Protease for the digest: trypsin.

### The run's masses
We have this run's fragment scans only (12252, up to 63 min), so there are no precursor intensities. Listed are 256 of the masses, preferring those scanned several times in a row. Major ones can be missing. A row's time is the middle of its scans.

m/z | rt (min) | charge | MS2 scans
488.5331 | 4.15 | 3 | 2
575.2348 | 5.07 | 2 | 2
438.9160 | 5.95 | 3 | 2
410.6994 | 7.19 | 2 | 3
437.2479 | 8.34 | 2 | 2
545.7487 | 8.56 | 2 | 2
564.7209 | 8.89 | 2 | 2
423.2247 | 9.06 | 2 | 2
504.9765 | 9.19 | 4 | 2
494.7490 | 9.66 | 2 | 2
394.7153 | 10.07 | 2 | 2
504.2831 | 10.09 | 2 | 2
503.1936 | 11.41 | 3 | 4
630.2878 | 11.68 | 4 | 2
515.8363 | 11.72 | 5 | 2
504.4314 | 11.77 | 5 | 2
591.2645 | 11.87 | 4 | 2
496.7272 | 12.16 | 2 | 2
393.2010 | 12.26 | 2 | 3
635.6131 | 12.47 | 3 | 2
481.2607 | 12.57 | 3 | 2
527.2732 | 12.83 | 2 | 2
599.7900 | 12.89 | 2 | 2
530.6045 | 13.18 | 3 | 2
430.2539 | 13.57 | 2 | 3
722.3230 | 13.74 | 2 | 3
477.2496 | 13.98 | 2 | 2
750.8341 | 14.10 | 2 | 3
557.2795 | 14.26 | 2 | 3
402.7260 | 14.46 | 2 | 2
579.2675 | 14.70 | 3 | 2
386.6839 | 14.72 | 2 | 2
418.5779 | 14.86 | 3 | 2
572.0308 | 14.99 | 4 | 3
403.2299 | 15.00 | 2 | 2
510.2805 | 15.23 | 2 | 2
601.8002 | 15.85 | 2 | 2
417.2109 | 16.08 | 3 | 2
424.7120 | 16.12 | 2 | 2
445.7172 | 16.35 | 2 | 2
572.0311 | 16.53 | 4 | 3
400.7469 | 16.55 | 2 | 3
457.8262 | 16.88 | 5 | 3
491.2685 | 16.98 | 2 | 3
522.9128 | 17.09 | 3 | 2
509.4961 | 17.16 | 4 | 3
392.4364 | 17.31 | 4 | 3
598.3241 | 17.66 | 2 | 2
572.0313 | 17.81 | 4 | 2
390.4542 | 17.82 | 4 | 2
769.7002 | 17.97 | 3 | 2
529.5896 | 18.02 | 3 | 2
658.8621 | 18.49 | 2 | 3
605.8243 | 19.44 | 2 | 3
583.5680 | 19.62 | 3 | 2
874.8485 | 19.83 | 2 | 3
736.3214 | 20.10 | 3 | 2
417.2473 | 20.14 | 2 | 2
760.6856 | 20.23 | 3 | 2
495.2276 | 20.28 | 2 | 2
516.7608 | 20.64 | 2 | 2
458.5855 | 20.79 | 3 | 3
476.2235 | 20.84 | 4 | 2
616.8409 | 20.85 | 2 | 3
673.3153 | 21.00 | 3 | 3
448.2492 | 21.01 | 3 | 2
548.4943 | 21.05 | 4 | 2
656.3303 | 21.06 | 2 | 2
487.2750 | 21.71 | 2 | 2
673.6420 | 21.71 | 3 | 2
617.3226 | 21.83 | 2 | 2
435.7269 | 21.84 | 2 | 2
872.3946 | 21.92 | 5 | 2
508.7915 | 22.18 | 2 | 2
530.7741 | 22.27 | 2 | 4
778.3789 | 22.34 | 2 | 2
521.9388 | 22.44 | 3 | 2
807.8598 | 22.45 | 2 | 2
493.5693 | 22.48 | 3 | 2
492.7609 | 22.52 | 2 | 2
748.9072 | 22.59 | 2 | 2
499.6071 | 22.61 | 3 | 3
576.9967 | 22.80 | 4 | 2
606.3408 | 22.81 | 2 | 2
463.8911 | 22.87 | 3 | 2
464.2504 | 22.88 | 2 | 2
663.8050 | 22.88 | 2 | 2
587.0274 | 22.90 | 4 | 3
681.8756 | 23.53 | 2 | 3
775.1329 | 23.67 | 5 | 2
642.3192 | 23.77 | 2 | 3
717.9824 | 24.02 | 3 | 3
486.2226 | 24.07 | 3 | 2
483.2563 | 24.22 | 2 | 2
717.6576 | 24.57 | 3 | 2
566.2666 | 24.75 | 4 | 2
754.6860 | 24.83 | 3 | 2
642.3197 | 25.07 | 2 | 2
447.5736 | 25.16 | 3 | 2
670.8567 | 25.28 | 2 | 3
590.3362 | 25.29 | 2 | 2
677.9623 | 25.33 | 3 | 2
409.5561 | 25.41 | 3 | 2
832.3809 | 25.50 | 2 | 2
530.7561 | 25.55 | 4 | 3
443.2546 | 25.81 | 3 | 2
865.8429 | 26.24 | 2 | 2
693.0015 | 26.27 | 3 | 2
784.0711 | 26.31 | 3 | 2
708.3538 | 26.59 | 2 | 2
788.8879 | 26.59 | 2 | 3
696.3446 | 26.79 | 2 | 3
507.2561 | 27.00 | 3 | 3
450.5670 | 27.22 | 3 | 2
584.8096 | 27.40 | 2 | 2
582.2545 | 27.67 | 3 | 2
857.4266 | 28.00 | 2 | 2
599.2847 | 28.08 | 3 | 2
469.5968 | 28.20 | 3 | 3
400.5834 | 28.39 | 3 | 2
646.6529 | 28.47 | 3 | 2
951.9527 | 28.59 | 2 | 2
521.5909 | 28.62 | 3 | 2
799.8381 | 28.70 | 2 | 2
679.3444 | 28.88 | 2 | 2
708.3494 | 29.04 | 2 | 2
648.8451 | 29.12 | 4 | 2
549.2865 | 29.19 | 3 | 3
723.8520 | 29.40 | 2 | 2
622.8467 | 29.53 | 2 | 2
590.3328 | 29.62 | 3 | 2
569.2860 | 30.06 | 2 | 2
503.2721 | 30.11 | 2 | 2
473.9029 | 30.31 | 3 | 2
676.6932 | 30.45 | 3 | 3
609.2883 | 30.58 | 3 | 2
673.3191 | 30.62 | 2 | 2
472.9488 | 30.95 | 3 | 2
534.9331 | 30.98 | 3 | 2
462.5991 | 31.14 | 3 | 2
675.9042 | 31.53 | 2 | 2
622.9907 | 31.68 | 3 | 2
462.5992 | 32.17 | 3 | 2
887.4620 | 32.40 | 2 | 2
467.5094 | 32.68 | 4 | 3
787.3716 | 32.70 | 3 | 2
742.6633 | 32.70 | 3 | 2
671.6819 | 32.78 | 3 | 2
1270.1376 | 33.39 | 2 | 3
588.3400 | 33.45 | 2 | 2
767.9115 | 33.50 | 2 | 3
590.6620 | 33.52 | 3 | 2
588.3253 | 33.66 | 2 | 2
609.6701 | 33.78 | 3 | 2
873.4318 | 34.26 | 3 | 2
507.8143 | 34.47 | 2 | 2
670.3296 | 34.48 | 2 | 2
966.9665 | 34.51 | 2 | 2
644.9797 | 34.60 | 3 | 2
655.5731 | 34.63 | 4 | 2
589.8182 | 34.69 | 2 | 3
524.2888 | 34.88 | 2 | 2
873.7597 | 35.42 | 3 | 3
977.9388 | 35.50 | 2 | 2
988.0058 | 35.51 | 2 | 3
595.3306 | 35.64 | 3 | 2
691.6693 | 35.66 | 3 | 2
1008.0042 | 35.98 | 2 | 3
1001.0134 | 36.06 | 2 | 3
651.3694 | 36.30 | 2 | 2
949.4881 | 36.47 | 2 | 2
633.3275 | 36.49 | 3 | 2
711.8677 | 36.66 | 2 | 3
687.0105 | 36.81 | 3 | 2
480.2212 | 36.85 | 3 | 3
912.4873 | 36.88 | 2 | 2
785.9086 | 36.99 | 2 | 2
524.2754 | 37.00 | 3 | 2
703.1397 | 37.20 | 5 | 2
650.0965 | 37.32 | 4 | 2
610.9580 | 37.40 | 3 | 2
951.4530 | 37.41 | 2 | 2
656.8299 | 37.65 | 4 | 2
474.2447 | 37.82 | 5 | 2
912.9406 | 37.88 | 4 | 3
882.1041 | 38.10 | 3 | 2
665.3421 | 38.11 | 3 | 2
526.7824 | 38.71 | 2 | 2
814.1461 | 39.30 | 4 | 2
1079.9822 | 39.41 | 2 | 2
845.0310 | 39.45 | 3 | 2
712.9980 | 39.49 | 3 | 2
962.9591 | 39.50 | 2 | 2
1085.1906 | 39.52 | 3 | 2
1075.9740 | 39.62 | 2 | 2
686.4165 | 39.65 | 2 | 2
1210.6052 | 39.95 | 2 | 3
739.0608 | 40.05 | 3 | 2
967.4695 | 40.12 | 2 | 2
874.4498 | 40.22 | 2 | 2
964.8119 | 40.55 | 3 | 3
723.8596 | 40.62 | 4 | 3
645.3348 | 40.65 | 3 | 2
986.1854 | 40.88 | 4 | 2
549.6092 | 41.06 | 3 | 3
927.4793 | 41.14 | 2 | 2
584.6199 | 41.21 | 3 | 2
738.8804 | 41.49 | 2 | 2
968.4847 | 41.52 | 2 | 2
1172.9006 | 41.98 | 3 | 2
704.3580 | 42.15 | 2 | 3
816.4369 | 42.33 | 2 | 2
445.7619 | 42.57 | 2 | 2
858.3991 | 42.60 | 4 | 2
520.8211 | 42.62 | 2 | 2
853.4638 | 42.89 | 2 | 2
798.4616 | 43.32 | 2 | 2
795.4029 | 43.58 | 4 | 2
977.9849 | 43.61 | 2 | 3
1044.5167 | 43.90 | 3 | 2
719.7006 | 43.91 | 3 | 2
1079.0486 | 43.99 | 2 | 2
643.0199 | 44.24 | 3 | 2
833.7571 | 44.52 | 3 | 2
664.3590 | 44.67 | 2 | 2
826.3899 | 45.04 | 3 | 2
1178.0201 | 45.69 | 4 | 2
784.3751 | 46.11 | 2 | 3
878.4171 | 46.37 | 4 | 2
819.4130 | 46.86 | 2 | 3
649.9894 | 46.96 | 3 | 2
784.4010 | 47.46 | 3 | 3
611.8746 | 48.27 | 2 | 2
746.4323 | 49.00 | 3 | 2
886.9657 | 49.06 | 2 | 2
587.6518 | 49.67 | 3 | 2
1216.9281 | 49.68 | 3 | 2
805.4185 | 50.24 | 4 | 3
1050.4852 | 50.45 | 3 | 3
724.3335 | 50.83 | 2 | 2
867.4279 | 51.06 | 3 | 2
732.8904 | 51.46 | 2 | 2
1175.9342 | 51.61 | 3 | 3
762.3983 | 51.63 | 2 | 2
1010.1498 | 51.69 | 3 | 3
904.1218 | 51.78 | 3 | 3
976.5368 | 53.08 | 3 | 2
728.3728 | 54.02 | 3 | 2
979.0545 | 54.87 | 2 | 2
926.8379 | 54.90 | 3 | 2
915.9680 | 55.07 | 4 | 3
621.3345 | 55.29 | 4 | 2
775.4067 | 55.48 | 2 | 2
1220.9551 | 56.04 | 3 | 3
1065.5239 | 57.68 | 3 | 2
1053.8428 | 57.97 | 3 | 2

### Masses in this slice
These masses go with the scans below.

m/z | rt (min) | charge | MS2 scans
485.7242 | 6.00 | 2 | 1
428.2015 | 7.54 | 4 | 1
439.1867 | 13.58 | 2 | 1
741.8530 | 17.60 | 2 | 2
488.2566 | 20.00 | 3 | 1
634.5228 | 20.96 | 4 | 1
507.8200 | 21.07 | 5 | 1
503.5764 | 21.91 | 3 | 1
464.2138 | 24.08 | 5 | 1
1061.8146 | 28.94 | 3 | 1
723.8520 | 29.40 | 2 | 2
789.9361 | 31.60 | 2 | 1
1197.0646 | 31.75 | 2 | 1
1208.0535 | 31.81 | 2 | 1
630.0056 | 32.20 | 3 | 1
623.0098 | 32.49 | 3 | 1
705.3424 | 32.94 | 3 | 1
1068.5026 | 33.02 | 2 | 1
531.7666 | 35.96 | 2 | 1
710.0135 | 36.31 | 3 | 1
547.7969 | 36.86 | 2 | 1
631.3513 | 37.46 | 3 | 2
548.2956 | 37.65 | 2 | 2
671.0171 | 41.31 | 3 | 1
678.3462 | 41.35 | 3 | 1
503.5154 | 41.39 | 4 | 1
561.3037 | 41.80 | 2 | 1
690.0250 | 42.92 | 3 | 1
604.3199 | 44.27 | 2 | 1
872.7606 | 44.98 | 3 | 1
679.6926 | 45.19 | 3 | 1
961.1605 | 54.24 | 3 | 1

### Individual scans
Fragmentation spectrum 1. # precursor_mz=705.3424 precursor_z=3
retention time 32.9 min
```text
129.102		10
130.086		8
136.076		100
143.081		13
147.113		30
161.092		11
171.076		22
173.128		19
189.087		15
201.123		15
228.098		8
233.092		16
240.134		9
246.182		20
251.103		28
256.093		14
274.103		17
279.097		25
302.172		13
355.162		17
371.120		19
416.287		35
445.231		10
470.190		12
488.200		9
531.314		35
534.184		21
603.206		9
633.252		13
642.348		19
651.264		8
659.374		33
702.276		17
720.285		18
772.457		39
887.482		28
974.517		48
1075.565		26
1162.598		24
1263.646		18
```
Peak identities: 147.113 y1 +K, 246.182 y2 +V, 416.287 y4 +GL, 531.314 y5 +D, 659.374 y6 +Q, 772.457 y7 +L, 887.482 y8 +D, 974.517 y9 +S, 1075.565 y10 +T, 1162.598 y11 +S, 1263.646 y12 +T, 279.097 b2 +YD, 651.264 b6, 129.102 y1-H2O, 130.086 y1-NH3, 642.348 y6-NH3, 534.184 b5-H2O, 633.252 b6-H2O, 720.285 b7-H2O, 251.103 a2, 161.092 internal TS-CO, 171.076 internal TS-H2O, 173.128 internal TV-CO, 189.087 internal TS, 201.123 internal TV, 256.093 internal DGT-H2O, 274.103 internal DGT, 302.172 internal SIT, 136.076 Y immonium
Rank 1: YDDGTVSITSTSDLQDGLVK, probability 99%

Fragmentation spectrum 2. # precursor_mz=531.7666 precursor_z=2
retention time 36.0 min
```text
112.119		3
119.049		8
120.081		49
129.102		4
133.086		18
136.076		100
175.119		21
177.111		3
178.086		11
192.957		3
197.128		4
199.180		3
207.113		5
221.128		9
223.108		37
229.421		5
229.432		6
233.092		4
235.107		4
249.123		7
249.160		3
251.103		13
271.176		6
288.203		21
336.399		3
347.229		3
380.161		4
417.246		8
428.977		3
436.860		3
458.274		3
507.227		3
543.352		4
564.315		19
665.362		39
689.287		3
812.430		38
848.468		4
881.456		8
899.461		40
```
Peak identities: 175.119 y1 +R, 288.203 y2 +L, 417.246 y3 +E, 564.315 y4 +F, 665.362 y5 +T, 812.430 y6 +F, 899.461 y7 +S, 251.103 b2 +YS, 271.176 y2-NH3, 881.456 y7-H2O, 233.092 b2-H2O, 380.161 b3-H2O, 223.108 a2, 207.113 internal SF-CO, 221.128 internal FT-CO, 235.107 internal SF, 249.123 internal FT, 120.081 F immonium, 136.076 Y immonium
Rank 1: YSFTFELR, probability 99%

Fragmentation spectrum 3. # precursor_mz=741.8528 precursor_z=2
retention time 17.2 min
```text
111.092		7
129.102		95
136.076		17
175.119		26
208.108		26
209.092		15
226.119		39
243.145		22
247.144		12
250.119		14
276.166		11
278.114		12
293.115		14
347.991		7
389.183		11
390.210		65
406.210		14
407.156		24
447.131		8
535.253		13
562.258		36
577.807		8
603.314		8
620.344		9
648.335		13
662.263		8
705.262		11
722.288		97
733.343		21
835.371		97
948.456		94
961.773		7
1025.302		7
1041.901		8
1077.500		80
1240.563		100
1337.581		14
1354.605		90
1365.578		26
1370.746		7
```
Peak identities: 175.119 y1 +R, 276.166 y2 +T, 390.210 y3 +N, 562.258 y5 +GD, 722.288 y6 +C[Carbamidomethyl], 835.371 y7 +L, 948.456 y8 +L, 1077.500 y9 +E, 1240.563 y10 +Y, 1354.605 y11 +N, 243.145 b2 +KN, 406.210 b3 +Y, 535.253 b4 +E, 648.335 b5 +L, 705.262 y6-NH3, 1337.581 y11-NH3, 226.119 b2-NH3, 389.183 b3-NH3, 620.344 a5, 733.343 precursor-NH3++, 250.119 internal NY-CO, 278.114 internal NY, 293.115 internal YE, 407.156 internal NYE, 447.131 internal C[Carbamidomethyl]GDN, 136.076 Y immonium
Rank 1: KNYELLC[Carbamidomethyl]GDNTR, probability 99%

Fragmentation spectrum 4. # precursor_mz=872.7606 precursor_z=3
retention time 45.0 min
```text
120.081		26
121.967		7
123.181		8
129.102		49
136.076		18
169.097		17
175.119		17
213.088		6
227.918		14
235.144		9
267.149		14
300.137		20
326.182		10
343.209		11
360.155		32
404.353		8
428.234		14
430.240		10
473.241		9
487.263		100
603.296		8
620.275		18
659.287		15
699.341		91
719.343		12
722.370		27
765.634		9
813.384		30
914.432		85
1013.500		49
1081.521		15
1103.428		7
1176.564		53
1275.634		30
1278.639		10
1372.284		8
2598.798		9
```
Peak identities: 175.119 y1 +R, 343.209 y3 +PA, 430.240 y4 +S, 487.263 y5 +G, 699.341 y7 +PD, 813.384 y8 +N, 914.432 y9 +T, 1013.500 y10 +V, 1176.564 y11 +Y, 1275.634 y12 +V, 722.370 b6, 1081.521 b9 +PFD, 326.182 y3-NH3, 267.149 a2, 169.097 internal PA, 213.088 internal PD, 300.137 internal PAM, 360.155 internal PFD, 428.234 internal KPAM, 473.241 internal PFDL, 620.275 internal PFDLM[Oxidation], 659.287 internal PAMPFD, 719.343 internal PFDLM[Oxidation]V, 120.081 F immonium, 136.076 Y immonium
Rank 1: FFKPAMPFDLM[Oxidation]VYVTNPDGSPAR, probability 99%

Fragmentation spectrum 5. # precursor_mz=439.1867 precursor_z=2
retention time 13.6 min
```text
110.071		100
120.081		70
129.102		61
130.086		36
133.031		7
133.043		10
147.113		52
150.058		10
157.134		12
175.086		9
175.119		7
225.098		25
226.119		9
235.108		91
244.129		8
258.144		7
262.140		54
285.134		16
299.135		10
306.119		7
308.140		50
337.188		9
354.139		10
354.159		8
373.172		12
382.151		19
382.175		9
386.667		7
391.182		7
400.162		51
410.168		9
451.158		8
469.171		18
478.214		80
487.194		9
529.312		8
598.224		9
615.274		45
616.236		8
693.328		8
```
Peak identities: 147.113 y1 +K, 262.140 y2 +D, 391.182 y3 +E, 478.214 y4 +S, 615.274 y5 +H, 308.140 y5++, 400.162 b3 +DFH, 487.194 b4 +S, 616.236 b5 +E, 129.102 y1-H2O, 130.086 y1-NH3, 244.129 y2-H2O, 373.172 y3-H2O, 299.135 y5-H2O++, 382.151 b3-H2O, 598.224 b5-H2O, 235.108 a2, 225.098 internal HS, 285.134 internal FH, 354.139 internal HSE, 469.171 internal HSED, 110.071 H immonium, 120.081 F immonium
Rank 1: DFHSEDK, probability 99%

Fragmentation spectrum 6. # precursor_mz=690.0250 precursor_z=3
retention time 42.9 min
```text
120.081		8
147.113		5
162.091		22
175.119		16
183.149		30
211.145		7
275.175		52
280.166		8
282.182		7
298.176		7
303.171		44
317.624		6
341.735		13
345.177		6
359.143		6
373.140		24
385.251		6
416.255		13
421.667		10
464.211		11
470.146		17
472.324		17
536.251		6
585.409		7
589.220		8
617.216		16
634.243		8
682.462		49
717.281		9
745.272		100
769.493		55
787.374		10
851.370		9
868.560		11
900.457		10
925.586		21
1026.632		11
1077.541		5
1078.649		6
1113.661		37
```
Peak identities: 175.119 y1 +R, 472.324 y4 +ALI, 585.409 y5 +L, 682.462 y6 +P, 341.735 y6++, 769.493 y7 +S, 385.251 y7++, 868.560 y8 +V, 925.586 y9 +G, 1026.632 y10 +T, 1113.661 y11 +S, 470.146 b3 +C[Carbamidomethyl]DH[Carbamidomethyl], 617.216 b4 +F, 745.272 b5 +Q, 373.140 b5++, 421.667 b6++ +P, 589.220 a4, 717.281 a5, 183.149 internal PI-CO, 211.145 internal PI, 280.166 internal PIS-H2O, 282.182 internal PLA, 298.176 internal PIS, 345.177 internal STGV, 120.081 F immonium
Rank 1: C[Carbamidomethyl]DH[Carbamidomethyl]FQPISTGVSPLALIR, probability 35% or [Carbamidomethyl]-C[Carbamidomethyl]DHFQPISTGVSPLALIR, probability 25% or C[Carbamidomethyl]D[Carbamidomethyl]HFQPISTGVSPLALIR, probability 15%

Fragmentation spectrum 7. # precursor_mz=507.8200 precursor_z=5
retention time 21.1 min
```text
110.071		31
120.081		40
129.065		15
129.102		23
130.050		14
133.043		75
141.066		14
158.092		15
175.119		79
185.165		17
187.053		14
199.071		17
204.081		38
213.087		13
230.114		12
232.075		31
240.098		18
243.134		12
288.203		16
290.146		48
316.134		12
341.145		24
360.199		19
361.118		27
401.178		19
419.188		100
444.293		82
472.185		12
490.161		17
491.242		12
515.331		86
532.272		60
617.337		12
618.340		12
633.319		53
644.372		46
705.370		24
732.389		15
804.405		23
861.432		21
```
Peak identities: 175.119 y1 +R, 290.146 y2 +D, 419.188 y3 +E, 532.272 y4 +L, 633.319 y5 +T, 732.389 y6 +V, 861.432 y7 +E, 232.075 b2 +C[Carbamidomethyl]A, 361.118 b3 +E, 490.161 b4 +E, 158.092 y1-NH3, 401.178 y3-H2O, 133.043 a1, 204.081 a2, 243.134 internal LE, 110.071 H immonium, 120.081 F immonium
Rank 1: C[Carbamidomethyl]AEENC[Carbamidomethyl]FMHHTEKEVTLEDR, probability 99%
Probable second peptide in the scan: EQTMTEC[Carbamidomethyl]EAGVLR/3 at m/z 508.57, with 288.203 y2, 444.293 y4, 515.331 y5, 644.372 y6, 804.405 y7

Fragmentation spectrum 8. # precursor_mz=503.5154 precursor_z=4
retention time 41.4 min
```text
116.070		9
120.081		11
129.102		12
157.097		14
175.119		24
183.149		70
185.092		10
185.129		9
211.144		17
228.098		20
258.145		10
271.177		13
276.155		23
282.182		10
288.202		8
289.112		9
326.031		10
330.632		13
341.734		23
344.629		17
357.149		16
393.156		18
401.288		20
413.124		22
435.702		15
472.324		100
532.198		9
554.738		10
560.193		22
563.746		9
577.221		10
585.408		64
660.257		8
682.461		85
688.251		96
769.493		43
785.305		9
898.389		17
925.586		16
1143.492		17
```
Peak identities: 175.119 y1 +R, 288.202 y2 +I, 401.288 y3 +L, 472.324 y4 +A, 585.408 y5 +L, 682.461 y6 +P, 341.734 y6++, 769.493 y7 +S, 925.586 y9 +GV, 413.124 b3 +C[Carbamidomethyl]DH, 560.193 b4 +F, 688.251 b5 +Q, 344.629 b5++, 785.305 b6 +P, 393.156 b6++, 898.389 b7 +I, 1143.492 b10 +STG, 271.177 y2-NH3, 532.198 a4, 660.257 a5, 129.102 internal GV-CO, 157.097 internal GV, 183.149 internal PI-CO, 185.092 internal SP, 185.129 internal LA, 211.144 internal PI, 258.145 internal TGV, 282.182 internal PLA, 120.081 F immonium
Rank 1: C[Carbamidomethyl]DHFQPISTGVSPLALIR, probability 99%

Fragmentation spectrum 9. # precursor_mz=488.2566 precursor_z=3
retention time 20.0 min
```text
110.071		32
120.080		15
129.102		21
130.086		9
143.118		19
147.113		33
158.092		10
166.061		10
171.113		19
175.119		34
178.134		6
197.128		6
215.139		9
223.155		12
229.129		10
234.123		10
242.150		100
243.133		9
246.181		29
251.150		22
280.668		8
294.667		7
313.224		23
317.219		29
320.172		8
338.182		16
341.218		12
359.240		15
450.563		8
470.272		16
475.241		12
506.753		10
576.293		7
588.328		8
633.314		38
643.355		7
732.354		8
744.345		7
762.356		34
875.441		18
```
Peak identities: 175.119 y1 +R, 359.240 y3 +LA, 576.293 y5 +GC[Carbamidomethyl], 633.314 y6 +G, 762.356 y7 +E, 875.441 y8 +L, 506.753 y9++ +H, 450.563 y12+++ +HSL, 251.150 b2 +LH, 338.182 b3 +S, 588.328 b5 +LH, 294.667 b5++, 158.092 y1-NH3, 229.129 y2-NH3, 744.345 y7-H2O, 320.172 b3-H2O, 223.155 a2, 215.139 internal LE-CO, 243.133 internal LE, 475.241 internal HSLH, 110.071 H immonium
Rank 1: LHSLHLEGGC[Carbamidomethyl]LAR, probability 99%

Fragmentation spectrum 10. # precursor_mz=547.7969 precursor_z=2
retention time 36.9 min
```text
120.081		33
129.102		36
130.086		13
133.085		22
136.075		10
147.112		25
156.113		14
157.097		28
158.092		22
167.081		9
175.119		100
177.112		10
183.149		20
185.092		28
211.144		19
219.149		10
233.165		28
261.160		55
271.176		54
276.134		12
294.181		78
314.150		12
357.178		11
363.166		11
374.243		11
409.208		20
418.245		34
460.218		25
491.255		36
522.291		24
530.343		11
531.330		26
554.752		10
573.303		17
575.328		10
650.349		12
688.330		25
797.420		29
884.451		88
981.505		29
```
Peak identities: 147.112 y1 +K, 294.181 y2 +F, 409.208 y3 +N[Deamidated], 522.291 y4 +I, 650.349 y5 +Q, 797.420 y6 +F, 884.451 y7 +S, 981.505 y8 +P, 491.255 y8++, 211.144 b2 +IP, 573.303 b5 +SFQ, 129.102 y1-H2O, 130.086 y1-NH3, 183.149 a2, 157.097 internal PS-CO, 167.081 internal PS-H2O, 185.092 internal PS, 276.134 internal FQ, 357.178 internal QIN[Deamidated], 363.166 internal SFQ, 460.218 internal PSFQ, 688.330 internal PSFQIN[Deamidated], 120.081 F immonium
Rank 1: IPSFQIN[Deamidated]FK, probability 99%

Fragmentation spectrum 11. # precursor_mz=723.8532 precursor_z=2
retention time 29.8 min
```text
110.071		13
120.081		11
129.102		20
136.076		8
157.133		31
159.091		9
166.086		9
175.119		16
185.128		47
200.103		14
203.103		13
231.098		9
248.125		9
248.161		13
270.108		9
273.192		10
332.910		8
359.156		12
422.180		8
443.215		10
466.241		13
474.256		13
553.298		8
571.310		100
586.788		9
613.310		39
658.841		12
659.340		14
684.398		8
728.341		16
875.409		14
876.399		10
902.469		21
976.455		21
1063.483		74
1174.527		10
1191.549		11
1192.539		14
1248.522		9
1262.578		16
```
Peak identities: 175.119 y1 +R, 466.241 y3 +YQ, 613.310 y4 +F, 728.341 y5 +D, 875.409 y6 +F, 976.455 y7 +T, 1063.483 y8 +S, 1191.549 y9 +Q, 1262.578 y10 +A, 185.128 b2 +LA, 1174.527 y9-NH3, 157.133 a2, 200.103 internal AQ, 120.081 F immonium, 136.076 Y immonium
Rank 1: LAAQSTFDFYQR, probability 99%

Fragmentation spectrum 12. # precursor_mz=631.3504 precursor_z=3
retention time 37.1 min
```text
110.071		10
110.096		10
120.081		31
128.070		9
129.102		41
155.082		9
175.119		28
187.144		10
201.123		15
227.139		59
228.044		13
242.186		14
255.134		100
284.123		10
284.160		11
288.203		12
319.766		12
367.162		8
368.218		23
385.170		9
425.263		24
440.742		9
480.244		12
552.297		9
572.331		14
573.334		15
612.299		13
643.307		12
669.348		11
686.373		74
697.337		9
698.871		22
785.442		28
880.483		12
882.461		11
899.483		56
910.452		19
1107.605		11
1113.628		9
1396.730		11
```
Peak identities: 175.119 y1 +R, 288.203 y2 +L, 425.263 y3 +H, 572.331 y4 +F, 686.373 y5 +N, 785.442 y6 +V, 899.483 y7 +N, 1396.730 y12, 698.871 y12++, 255.134 b2 +[Delta:H(2)C(2)]-VE, 368.218 b3 +L, 880.483 b8, 440.742 b8++, 1107.605 b10 +LN, 669.348 y5-NH3, 882.461 y7-NH3, 227.139 a2, 155.082 internal PG, 242.186 internal LK, 284.123 internal PGE, 385.170 internal PGET, 612.299 internal PGETLN, 110.071 H immonium, 120.081 F immonium
Rank 1: [Delta:H(2)C(2)]-VELKPGETLNVNFHLR, probability 90%

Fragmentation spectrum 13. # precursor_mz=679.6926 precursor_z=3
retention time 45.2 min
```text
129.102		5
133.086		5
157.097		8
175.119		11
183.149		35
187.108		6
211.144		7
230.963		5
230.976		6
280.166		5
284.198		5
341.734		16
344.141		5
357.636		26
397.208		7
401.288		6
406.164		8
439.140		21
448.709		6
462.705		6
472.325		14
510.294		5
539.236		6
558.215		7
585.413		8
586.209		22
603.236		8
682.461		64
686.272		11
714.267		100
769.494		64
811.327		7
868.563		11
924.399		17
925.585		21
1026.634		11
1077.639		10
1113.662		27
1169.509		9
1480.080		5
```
Relative to scan 8, this peptide measures about 26.02 Da heavier. The peaks in common include that scan's y1, y3, y4, y5, y6, y6++, y7 and y9. Moved by the same mass, divided by the ion's charge: scan 8's b3 to 439.140, b4 to 586.209, b5 to 714.267, b5++ to 357.636, b6 to 811.327.
Peak identities: 175.119 y1 +R, 401.288 y3 +LI, 472.325 y4 +A, 585.413 y5 +L, 682.461 y6 +P, 341.734 y6++, 769.494 y7 +S, 868.563 y8 +V, 925.585 y9 +G, 1026.634 y10 +T, 1113.662 y11 +S, 439.140 b3 +[Delta:H(2)C(2)]-C[Carbamidomethyl]DH, 586.209 b4 +F, 714.267 b5 +Q, 357.636 b5++, 811.327 b6 +P, 406.164 b6++, 924.399 b7 +I, 462.705 b7++, 1169.509 b10 +STG, 558.215 a4, 686.272 a5, 129.102 internal GV-CO, 157.097 internal GV, 183.149 internal PI-CO, 187.108 internal VS, 211.144 internal PI
Rank 1: [Delta:H(2)C(2)]-C[Carbamidomethyl]DHFQPISTGVSPLALIR, probability 85%

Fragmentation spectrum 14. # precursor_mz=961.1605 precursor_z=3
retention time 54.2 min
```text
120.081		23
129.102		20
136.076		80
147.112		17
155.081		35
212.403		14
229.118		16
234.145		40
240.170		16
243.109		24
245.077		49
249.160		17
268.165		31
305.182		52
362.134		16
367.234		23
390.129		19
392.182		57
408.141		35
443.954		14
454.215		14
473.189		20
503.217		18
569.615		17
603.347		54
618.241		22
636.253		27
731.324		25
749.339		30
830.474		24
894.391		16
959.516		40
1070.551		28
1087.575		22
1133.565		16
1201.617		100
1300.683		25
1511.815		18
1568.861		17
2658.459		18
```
Peak identities: 147.112 y1 +K, 234.145 y2 +S, 305.182 y3 +A, 603.347 y6 +NAL, 830.474 y8 +NI, 959.516 y9 +E, 1087.575 y10 +Q, 1201.617 y11 +N, 1300.683 y12 +V, 245.077 b2 +ED, 408.141 b3 +Y, 636.253 b5 +LD, 749.339 b6 +I, 129.102 y1-H2O, 1070.551 y10-NH3, 390.129 b3-H2O, 503.217 b4-H2O, 618.241 b5-H2O, 731.324 b6-H2O, 894.391 b7-H2O, 155.081 internal GP, 229.118 internal LD, 243.109 internal NQ, 268.165 internal GPL, 367.234 internal VGPL, 392.182 internal DYL, 120.081 F immonium, 136.076 Y immonium
Rank 1: EDYLDIYVFGVGPLVNQENINALASK, probability 99%

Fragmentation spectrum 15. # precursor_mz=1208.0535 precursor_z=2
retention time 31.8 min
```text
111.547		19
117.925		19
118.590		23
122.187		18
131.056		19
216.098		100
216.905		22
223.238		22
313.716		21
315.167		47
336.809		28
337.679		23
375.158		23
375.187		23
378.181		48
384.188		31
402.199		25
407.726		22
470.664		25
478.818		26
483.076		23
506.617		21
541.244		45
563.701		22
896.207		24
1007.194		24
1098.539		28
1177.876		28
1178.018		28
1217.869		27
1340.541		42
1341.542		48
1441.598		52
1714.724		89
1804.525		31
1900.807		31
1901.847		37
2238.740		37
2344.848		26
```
Peak identities: 378.181 y3 +C[Carbamidomethyl]AK, 541.244 y4 +Y, 1340.541 y11, 1441.598 y12 +T, 1714.724 y15 +SSV, 216.098 b2 +SQ, 315.167 b3 +V, 402.199 b4 +S, 384.188 b4-H2O, 375.187 internal SSVT, 1341.542 y11 iso1
Rank 1: SQVSLSVSSVTPEDTATYYC[Carbamidomethyl]AK with a sodium ion in place of a proton (+21.982 Da); the site is not settled, probability 40%

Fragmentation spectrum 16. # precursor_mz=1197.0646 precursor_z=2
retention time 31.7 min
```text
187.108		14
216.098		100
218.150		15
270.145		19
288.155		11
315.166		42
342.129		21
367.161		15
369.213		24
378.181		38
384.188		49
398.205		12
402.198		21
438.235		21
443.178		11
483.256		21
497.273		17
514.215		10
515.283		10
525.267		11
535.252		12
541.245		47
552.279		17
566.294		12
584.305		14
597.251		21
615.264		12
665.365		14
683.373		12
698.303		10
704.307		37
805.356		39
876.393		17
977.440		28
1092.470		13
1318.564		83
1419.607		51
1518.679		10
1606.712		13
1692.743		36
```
Peak identities: 218.150 y2 +AK, 378.181 y3 +C[Carbamidomethyl], 541.245 y4 +Y, 704.307 y5 +Y, 805.356 y6 +T, 876.393 y7 +A, 977.440 y8 +T, 1092.470 y9 +D, 1318.564 y11 +PE, 1419.607 y12 +T, 1518.679 y13 +V, 1692.743 y15 +SS, 216.098 b2 +SQ, 315.166 b3 +V, 402.198 b4 +S, 515.283 b5 +L, 384.188 b4-H2O, 497.273 b5-H2O, 584.305 b6-H2O, 683.373 b7-H2O, 187.108 internal VS, 270.145 internal SLS-H2O, 288.155 internal SLS, 342.129 internal PED, 443.178 internal TPED, 514.215 internal PEDTA, 615.264 internal PEDTAT
Rank 1: SQVSLSVSSVTPEDTATYYC[Carbamidomethyl]AK, probability 99%

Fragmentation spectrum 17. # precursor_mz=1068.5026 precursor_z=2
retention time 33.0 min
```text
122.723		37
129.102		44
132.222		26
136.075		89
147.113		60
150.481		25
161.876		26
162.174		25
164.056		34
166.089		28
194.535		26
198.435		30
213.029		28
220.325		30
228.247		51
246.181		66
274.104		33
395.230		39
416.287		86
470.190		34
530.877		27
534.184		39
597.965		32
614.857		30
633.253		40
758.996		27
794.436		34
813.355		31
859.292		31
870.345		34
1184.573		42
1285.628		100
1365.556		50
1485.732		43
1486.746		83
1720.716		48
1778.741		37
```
Peak identities: 147.113 y1 +K, 246.181 y2 +V, 416.287 y4 +GL, 794.436 y7 +LQD[Cation:Na], 1184.573 y11, 1285.628 y12 +T, 1485.732 y14 +SI, 1720.716 b16, 129.102 y1-H2O, 534.184 b5-H2O, 633.253 b6-H2O, 274.104 internal DGT, 136.075 Y immonium
Rank 1: YDDGTVSITSTSDLQDGLVK and a sodium ion in place of a proton (+21.982 Da), position not fixed by the fragments, probability 40%

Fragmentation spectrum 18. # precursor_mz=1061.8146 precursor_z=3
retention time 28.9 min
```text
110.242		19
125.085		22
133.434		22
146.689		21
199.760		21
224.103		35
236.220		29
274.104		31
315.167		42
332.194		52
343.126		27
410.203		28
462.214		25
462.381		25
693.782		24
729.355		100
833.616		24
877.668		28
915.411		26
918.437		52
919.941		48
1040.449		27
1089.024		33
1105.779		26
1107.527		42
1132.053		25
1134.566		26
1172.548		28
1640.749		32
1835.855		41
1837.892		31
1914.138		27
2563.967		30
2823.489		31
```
Peak identities: 332.194 y3 +QGK, 729.355 y7, 915.411 y9 +GE, 1172.548 y12 +GSL, 1835.855 y18, 918.437 y18++, 1132.053 y23++, 274.104 b3 +SEG, 315.167 y3-NH3, 343.126 b4-H2O
Rank 1: SEGSSC[Carbamidomethyl]ALESPGSVPVGIC[Carbamidomethyl]HGSLGEPQGN[Deamidated]QGK, probability 60%

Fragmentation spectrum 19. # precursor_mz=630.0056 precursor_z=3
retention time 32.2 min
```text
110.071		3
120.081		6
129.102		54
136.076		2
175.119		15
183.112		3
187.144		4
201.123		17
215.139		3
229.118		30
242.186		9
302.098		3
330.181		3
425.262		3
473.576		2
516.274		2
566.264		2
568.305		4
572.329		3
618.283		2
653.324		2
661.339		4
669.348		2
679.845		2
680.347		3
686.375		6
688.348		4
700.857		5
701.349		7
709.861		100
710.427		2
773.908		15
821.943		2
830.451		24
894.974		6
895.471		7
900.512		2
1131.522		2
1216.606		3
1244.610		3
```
Relative to scan 12, the neutral mass is about 4.03 Da lighter. Recurring here: that scan's y1, y3, y4 and y5.
Peak identities: 175.119 y1 +R, 425.262 y3 +HL, 572.329 y4 +F, 686.375 y5 +N, 661.339 y11++, 709.861 y12++ +P, 773.908 y13++ +K, 516.274 y13+++, 830.451 y14++ +L, 894.974 y15++ +E, 229.118 b2 +VE, 669.348 y5-NH3, 700.857 y12-H2O++, 701.349 y12-NH3++, 821.943 y14-NH3++, 201.123 a2, 187.144 internal TL-CO, 215.139 internal TL, 242.186 internal LK, 110.071 H immonium, 120.081 F immonium, 895.471 y15++ iso1
Rank 1: VELKPGETLNVNFHLR, carrying a sodium ion in place of a proton (+21.982 Da) at an undetermined site, probability 90%

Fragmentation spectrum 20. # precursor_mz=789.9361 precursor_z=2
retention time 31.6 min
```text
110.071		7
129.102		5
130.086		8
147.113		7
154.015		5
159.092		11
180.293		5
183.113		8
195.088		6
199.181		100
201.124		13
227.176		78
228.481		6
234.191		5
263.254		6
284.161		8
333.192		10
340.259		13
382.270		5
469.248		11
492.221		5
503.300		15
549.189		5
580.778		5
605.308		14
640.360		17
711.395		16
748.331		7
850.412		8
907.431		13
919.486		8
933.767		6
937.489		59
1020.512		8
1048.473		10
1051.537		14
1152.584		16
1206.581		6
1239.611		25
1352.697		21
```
Peak identities: 147.113 y1 +K, 333.192 y2 +W, 503.300 y4 +GL, 640.360 y5 +H, 711.395 y6 +A, 937.489 y8 +PE, 469.248 y8++, 1051.537 y9 +N, 1152.584 y10 +T, 1239.611 y11 +S, 1352.697 y12 +L, 227.176 b2 +LI, 340.259 b3 +L, 129.102 y1-H2O, 130.086 y1-NH3, 919.486 y8-H2O, 199.181 a2, 183.113 internal LS-H2O, 195.088 internal HG, 201.124 internal LS, 492.221 internal PEAHG, 605.308 internal PEAHGL, 110.071 H immonium, 159.092 W immonium
Rank 1: LILSTNPEAHGLWK, probability 99%

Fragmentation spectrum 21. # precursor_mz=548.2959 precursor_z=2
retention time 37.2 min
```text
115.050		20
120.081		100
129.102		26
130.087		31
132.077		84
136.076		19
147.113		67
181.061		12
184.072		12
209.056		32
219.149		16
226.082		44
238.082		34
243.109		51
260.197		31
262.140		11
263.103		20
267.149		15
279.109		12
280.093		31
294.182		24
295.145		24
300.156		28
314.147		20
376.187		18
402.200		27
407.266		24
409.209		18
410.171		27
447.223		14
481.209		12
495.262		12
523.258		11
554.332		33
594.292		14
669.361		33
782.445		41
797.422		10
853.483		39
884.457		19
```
Peak identities: 147.113 y1 +K, 260.197 y2 +I, 407.266 y3 +F, 554.332 y4 +F, 669.361 y5 +D, 782.445 y6 +L, 853.483 y7 +A, 243.109 b2 +NQ, 314.147 b3 +A, 129.102 y1-H2O, 130.087 y1-NH3, 226.082 b2-NH3, 263.103 internal DF, 267.149 internal FF-CO, 295.145 internal FF, 300.156 internal ALD, 376.187 internal LDF, 410.171 internal DFF, 447.223 internal ALDF, 523.258 internal LDFF, 120.081 F immonium
Rank 1: NQALDFFIK, probability 99%

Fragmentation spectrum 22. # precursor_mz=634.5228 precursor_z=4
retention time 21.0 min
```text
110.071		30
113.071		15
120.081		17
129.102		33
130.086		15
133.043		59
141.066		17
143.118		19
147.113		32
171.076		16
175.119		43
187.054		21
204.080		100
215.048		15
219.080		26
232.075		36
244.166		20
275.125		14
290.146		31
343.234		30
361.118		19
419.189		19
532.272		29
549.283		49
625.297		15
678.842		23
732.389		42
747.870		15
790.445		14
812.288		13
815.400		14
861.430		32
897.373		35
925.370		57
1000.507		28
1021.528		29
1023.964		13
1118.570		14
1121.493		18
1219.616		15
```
The same neutral mass as scan 7, at another charge and at about the same time. Recurring here: scan 7's b2, b3, y1, y2, y3, y4, y6 and y7.
Peak identities: 175.119 y1 +R, 290.146 y2 +D, 419.189 y3 +E, 532.272 y4 +L, 732.389 y6 +VT, 861.430 y7 +E, 1118.570 y9 +EK, 1219.616 y10 +T, 678.842 y11++ +H, 232.075 b2 +C[Carbamidomethyl]A, 361.118 b3 +E, 133.043 a1, 204.080 a2, 275.125 internal HH, 110.071 H immonium, 120.081 F immonium
Rank 1: C[Carbamidomethyl]AEENC[Carbamidomethyl]FMHHTEKEVTLEDR, probability 99%

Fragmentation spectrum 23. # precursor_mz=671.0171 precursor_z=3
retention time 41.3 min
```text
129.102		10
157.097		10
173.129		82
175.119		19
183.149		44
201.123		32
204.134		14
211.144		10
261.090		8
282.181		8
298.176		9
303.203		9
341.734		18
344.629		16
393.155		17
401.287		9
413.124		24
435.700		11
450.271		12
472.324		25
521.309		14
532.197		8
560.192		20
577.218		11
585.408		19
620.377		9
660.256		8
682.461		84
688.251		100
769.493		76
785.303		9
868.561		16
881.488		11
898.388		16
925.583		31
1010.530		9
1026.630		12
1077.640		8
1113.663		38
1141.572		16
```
Same neutral mass as scan 8, in a different charge state and at about the same time. Recurring here: that scan's y1, y3, y4, y5, y6, y6++, y7 and y9.
Peak identities: 175.119 y1 +R, 401.287 y3 +LI, 472.324 y4 +A, 585.408 y5 +L, 682.461 y6 +P, 341.734 y6++, 769.493 y7 +S, 868.561 y8 +V, 925.583 y9 +G, 1026.630 y10 +T, 1113.663 y11 +S, 413.124 b3 +C[Carbamidomethyl]DH, 560.192 b4 +F, 688.251 b5 +Q, 344.629 b5++, 785.303 b6 +P, 393.155 b6++, 898.388 b7 +I, 532.197 a4, 660.256 a5, 129.102 internal GV-CO, 157.097 internal GV, 183.149 internal PI-CO, 211.144 internal PI, 282.181 internal PLA, 298.176 internal PIS
Rank 1: C[Carbamidomethyl]DHFQPISTGVSPLALIR, probability 99%
Probable second peptide in the scan: TVMENFVAFVGK/2 at m/z 671.35, with 201.123 b2, 204.134 y2, 303.203 y3, 450.271 y4, 521.309 y5, 620.377 y6, 881.488 y8, 1010.530 y9, 1141.572 y10

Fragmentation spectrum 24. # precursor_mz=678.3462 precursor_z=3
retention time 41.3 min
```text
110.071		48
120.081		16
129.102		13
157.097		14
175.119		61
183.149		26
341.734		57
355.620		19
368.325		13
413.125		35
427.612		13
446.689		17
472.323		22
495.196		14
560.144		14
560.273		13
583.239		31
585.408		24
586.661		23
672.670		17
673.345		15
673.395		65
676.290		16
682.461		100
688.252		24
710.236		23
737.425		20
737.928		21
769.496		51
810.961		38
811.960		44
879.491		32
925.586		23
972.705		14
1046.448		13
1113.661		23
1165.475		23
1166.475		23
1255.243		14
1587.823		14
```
Peak identities: no ion series assigned
Rank 1: unknown

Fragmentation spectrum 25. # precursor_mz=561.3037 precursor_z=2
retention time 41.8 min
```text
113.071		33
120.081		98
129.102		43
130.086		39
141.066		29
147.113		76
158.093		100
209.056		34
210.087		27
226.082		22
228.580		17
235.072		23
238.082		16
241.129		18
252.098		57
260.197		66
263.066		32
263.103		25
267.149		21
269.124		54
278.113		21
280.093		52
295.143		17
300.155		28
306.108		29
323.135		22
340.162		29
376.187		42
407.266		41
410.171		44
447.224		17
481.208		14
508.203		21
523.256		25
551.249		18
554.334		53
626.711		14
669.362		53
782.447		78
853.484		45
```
Compared with scan 21, the neutral mass is about 26.02 Da heavier. Recurring here: scan 21's y1, y2, y3, y4, y5, y6 and y7. Moved by the same mass: scan 21's b2 to 269.124, b3 to 340.162.
Peak identities: 147.113 y1 +K, 260.197 y2 +I, 407.266 y3 +F, 554.334 y4 +F, 669.362 y5 +D, 782.447 y6 +L, 853.484 y7 +A, 141.066 b1 +[Delta:H(2)C(2)]-N, 269.124 b2 +Q, 340.162 b3 +A, 129.102 y1-H2O, 130.086 y1-NH3, 252.098 b2-NH3, 323.135 b3-NH3, 551.249 b5-NH3, 113.071 a1, 241.129 a2, 263.103 internal DF, 267.149 internal FF-CO, 295.143 internal FF, 300.155 internal ALD, 376.187 internal LDF, 410.171 internal DFF, 447.224 internal ALDF, 523.256 internal LDFF, 120.081 F immonium
Rank 1: [Delta:H(2)C(2)]-NQALDFFIK, probability 80%

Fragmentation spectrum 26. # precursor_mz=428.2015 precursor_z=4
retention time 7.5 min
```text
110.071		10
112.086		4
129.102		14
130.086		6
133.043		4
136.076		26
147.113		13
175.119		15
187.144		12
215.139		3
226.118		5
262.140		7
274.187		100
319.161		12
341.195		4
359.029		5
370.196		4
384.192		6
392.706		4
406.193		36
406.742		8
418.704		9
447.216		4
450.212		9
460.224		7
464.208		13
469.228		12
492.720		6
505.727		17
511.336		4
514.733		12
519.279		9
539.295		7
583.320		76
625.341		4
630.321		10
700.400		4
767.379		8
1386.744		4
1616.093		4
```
Peak identities: 147.113 y1 +K, 262.140 y2 +D, 319.161 y3 +G, 406.193 y4 +S, 519.279 y5 +I, 341.195 b3 +RPS, 630.321 b6 +TST, 767.379 b7 +H, 384.192 b7++, 464.208 b8++ +C[Carbamidomethyl], 514.733 b9++ +T, 129.102 y1-H2O, 130.086 y1-NH3, 505.727 b9-H2O++, 110.071 H immonium, 112.086 R-NH3 immonium, 133.043 C(cam) immonium, 136.076 Y immonium
Rank 1: RPSTSTHC[Carbamidomethyl]TYISGDK, probability 99%

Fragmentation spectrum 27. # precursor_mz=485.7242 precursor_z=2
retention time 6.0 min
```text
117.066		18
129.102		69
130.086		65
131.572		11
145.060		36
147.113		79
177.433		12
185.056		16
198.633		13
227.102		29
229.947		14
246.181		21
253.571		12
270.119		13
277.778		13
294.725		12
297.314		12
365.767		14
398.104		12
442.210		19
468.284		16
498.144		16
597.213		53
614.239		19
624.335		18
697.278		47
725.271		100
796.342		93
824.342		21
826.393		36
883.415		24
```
Peak identities: 147.113 y1 +K, 246.181 y2 +V, 624.335 y5 +E[Cation:Na]VQ, 826.393 y7 +SD, 883.415 y8 +G, 442.210 y8++, 145.060 b2 +SG, 498.144 b5 +SDE[Cation:Na], 597.213 b6 +V, 725.271 b7 +Q, 824.342 b8 +V, 129.102 y1-H2O, 130.086 y1-NH3, 117.066 a2, 697.278 a7, 796.342 a8
Rank 1: SGSDEVQVK plus a sodium ion in place of a proton (+21.982 Da), site not determined, probability 90%

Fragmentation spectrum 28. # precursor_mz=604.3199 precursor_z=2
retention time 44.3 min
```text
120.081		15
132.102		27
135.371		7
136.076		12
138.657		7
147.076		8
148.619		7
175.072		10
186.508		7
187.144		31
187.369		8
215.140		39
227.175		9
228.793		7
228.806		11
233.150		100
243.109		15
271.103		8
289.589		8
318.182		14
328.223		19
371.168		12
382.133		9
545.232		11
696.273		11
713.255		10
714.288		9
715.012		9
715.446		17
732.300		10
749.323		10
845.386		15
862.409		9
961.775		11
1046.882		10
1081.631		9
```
Peak identities: 132.102 y1 +L, 233.150 y2 +T, 175.072 b2 +SS, 545.232 b5 +QNQ, 749.323 b7 +FG, 862.409 b8 +I, 215.140 y2-H2O, 328.223 y3-H2O, 732.300 b7-NH3, 845.386 b8-NH3, 147.076 a2, 227.175 internal IL, 243.109 internal QN, 318.182 internal FGI, 371.168 internal QNQ, 120.081 F immonium
Rank 1: SSQNQFGILTL, probability 99%

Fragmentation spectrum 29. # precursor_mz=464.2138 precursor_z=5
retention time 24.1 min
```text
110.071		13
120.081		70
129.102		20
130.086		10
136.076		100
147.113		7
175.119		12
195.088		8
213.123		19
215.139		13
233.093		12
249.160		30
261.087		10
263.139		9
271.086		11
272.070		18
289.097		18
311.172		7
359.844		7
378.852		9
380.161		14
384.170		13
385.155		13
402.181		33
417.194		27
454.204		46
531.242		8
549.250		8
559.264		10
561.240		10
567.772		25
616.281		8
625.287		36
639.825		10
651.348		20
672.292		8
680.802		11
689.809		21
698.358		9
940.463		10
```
Peak identities: 147.113 y1 +K, 698.358 y5, 940.463 y7 +NQ, 359.844 y8+++ +H, 567.772 y9++ +G, 378.852 y9+++, 625.287 y10++ +N[Deamidated], 417.194 y10+++, 689.809 y11++ +E, 289.097 b2 +QC[Carbamidomethyl], 402.181 b3 +I, 549.250 b4 +F, 129.102 y1-H2O, 130.086 y1-NH3, 559.264 y9-NH3++, 616.281 y10-H2O++, 680.802 y11-H2O++, 271.086 b2-H2O, 272.070 b2-NH3, 384.170 b3-H2O, 385.155 b3-NH3, 531.242 b4-H2O, 195.088 internal GH, 110.071 H immonium, 120.081 F immonium, 136.076 Y immonium
Rank 1: QC[Carbamidomethyl]IFNYLEN[Deamidated]GHNQHREEK, probability 90%

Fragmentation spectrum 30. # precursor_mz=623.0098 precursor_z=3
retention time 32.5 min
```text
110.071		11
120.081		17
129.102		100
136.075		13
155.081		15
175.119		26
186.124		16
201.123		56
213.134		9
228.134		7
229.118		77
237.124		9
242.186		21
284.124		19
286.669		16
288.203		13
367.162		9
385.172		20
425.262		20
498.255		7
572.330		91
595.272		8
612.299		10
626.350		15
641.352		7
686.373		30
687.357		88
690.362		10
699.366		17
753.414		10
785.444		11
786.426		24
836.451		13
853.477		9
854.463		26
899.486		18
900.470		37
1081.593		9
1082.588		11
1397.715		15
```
Relative to scan 19, the neutral mass is about 20.99 Da lighter. Shared peaks include that scan's b2, y1, y3 and y4. Shifted by that mass, divided by the ion's charge: scan 19's y12++ to 699.366.
Peak identities: 175.119 y1 +R, 288.203 y2 +L, 425.262 y3 +H, 213.134 y3++, 572.330 y4 +F, 286.669 y4++, 687.357 y5 +N[Deamidated], 786.426 y6 +V, 900.470 y7 +N, 1397.715 y12, 699.366 y12++, 229.118 b2 +VE, 753.414 b7, 854.463 b8 +T, 1081.593 b10 +LN, 690.362 y12-H2O++, 836.451 b8-H2O, 201.123 a2, 155.081 internal PG, 228.134 internal LN, 242.186 internal LK, 284.124 internal PGE, 385.172 internal PGET, 498.255 internal PGETL, 612.299 internal PGETLN, 110.071 H immonium, 120.081 F immonium, 1082.588 b10 iso1
Rank 1: VELKPGETLNVN[Deamidated]FHLR, probability 95%

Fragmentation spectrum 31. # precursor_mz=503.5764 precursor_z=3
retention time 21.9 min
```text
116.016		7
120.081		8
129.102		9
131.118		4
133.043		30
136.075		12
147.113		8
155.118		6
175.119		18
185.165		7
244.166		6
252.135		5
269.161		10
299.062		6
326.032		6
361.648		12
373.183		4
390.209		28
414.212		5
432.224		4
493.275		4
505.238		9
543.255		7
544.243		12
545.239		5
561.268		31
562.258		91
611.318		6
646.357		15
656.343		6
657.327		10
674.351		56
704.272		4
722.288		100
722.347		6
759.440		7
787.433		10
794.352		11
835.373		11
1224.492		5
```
Relative to scan 3, the neutral mass is about 26.02 Da heavier. The peaks in common include that scan's y1, y3, y5, y6 and y7. Moved by the same mass: that scan's b2 to 269.161, b3 to 432.224, b4 to 561.268, b5 to 674.351.
Peak identities: 175.119 y1 +R, 390.209 y3 +NT, 505.238 y4 +D, 562.258 y5 +G, 722.288 y6 +C[Carbamidomethyl], 361.648 y6++, 835.373 y7 +L, 155.118 b1 +[Delta:H(2)C(2)]-K, 269.161 b2 +N, 432.224 b3 +Y, 561.268 b4 +E, 674.351 b5 +L, 787.433 b6 +L, 373.183 y3-NH3, 704.272 y6-H2O, 252.135 b2-NH3, 414.212 b3-H2O, 543.255 b4-H2O, 544.243 b4-NH3, 656.343 b5-H2O, 657.327 b5-NH3, 646.357 a5, 759.440 a6, 133.043 C(cam) immonium, 136.075 Y immonium
Rank 1: [Delta:H(2)C(2)]-KNYELLC[Carbamidomethyl]GDNTR, probability 90%

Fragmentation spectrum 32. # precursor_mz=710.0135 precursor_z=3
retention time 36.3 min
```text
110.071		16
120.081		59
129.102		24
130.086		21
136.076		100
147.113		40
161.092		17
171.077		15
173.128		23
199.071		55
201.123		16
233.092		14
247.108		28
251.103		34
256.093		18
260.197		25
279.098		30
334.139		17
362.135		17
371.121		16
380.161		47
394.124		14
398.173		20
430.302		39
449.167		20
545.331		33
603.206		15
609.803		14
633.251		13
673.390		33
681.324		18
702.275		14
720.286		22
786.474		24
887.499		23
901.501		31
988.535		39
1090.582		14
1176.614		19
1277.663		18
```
Peak identities: no ion series assigned
Rank 1: no confident match

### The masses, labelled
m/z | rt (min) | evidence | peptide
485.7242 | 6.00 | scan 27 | SGSDEVQVK and a sodium ion in place of a proton (+21.982 Da), position not fixed by the fragments
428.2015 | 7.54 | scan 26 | RPSTSTHC[Carbamidomethyl]TYISGDK
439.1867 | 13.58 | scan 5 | DFHSEDK
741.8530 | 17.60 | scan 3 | KNYELLC[Carbamidomethyl]GDNTR
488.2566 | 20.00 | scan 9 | LHSLHLEGGC[Carbamidomethyl]LAR
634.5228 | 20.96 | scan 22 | C[Carbamidomethyl]AEENC[Carbamidomethyl]FMHHTEKEVTLEDR
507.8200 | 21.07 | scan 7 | C[Carbamidomethyl]AEENC[Carbamidomethyl]FMHHTEKEVTLEDR
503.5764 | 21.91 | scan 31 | [Delta:H(2)C(2)]-KNYELLC[Carbamidomethyl]GDNTR
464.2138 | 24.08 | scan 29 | QC[Carbamidomethyl]IFNYLEN[Deamidated]GHNQHREEK
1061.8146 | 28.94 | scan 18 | SEGSSC[Carbamidomethyl]ALESPGSVPVGIC[Carbamidomethyl]HGSLGEPQGN[Deamidated]QGK (uncertain)
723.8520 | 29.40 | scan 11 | LAAQSTFDFYQR
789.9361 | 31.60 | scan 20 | LILSTNPEAHGLWK
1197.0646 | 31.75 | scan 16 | SQVSLSVSSVTPEDTATYYC[Carbamidomethyl]AK
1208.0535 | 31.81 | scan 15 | SQVSLSVSSVTPEDTATYYC[Carbamidomethyl]AK, carrying a sodium ion in place of a proton (+21.982 Da) at an undetermined site (only a guess)
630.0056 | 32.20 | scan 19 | VELKPGETLNVNFHLR with a sodium ion in place of a proton (+21.982 Da); the site is not settled
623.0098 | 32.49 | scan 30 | VELKPGETLNVN[Deamidated]FHLR
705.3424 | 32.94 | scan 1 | YDDGTVSITSTSDLQDGLVK
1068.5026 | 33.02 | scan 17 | YDDGTVSITSTSDLQDGLVK, carrying a sodium ion in place of a proton (+21.982 Da) at an undetermined site (only a guess)
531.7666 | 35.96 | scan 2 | YSFTFELR
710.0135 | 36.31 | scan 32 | not assigned
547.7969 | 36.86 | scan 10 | IPSFQIN[Deamidated]FK
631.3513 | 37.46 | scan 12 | [Delta:H(2)C(2)]-VELKPGETLNVNFHLR
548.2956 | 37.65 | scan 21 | NQALDFFIK
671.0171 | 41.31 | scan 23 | C[Carbamidomethyl]DHFQPISTGVSPLALIR
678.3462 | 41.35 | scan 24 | not assigned
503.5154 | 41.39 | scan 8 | C[Carbamidomethyl]DHFQPISTGVSPLALIR
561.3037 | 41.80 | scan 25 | [Delta:H(2)C(2)]-NQALDFFIK (uncertain)
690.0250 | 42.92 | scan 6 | C[Carbamidomethyl]DH[Carbamidomethyl]FQPISTGVSPLALIR (only a guess)
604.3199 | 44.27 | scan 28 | SSQNQFGILTL
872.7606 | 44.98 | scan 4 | FFKPAMPFDLM[Oxidation]VYVTNPDGSPAR
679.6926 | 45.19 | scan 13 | [Delta:H(2)C(2)]-C[Carbamidomethyl]DHFQPISTGVSPLALIR
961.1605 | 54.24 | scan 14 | EDYLDIYVFGVGPLVNQENINALASK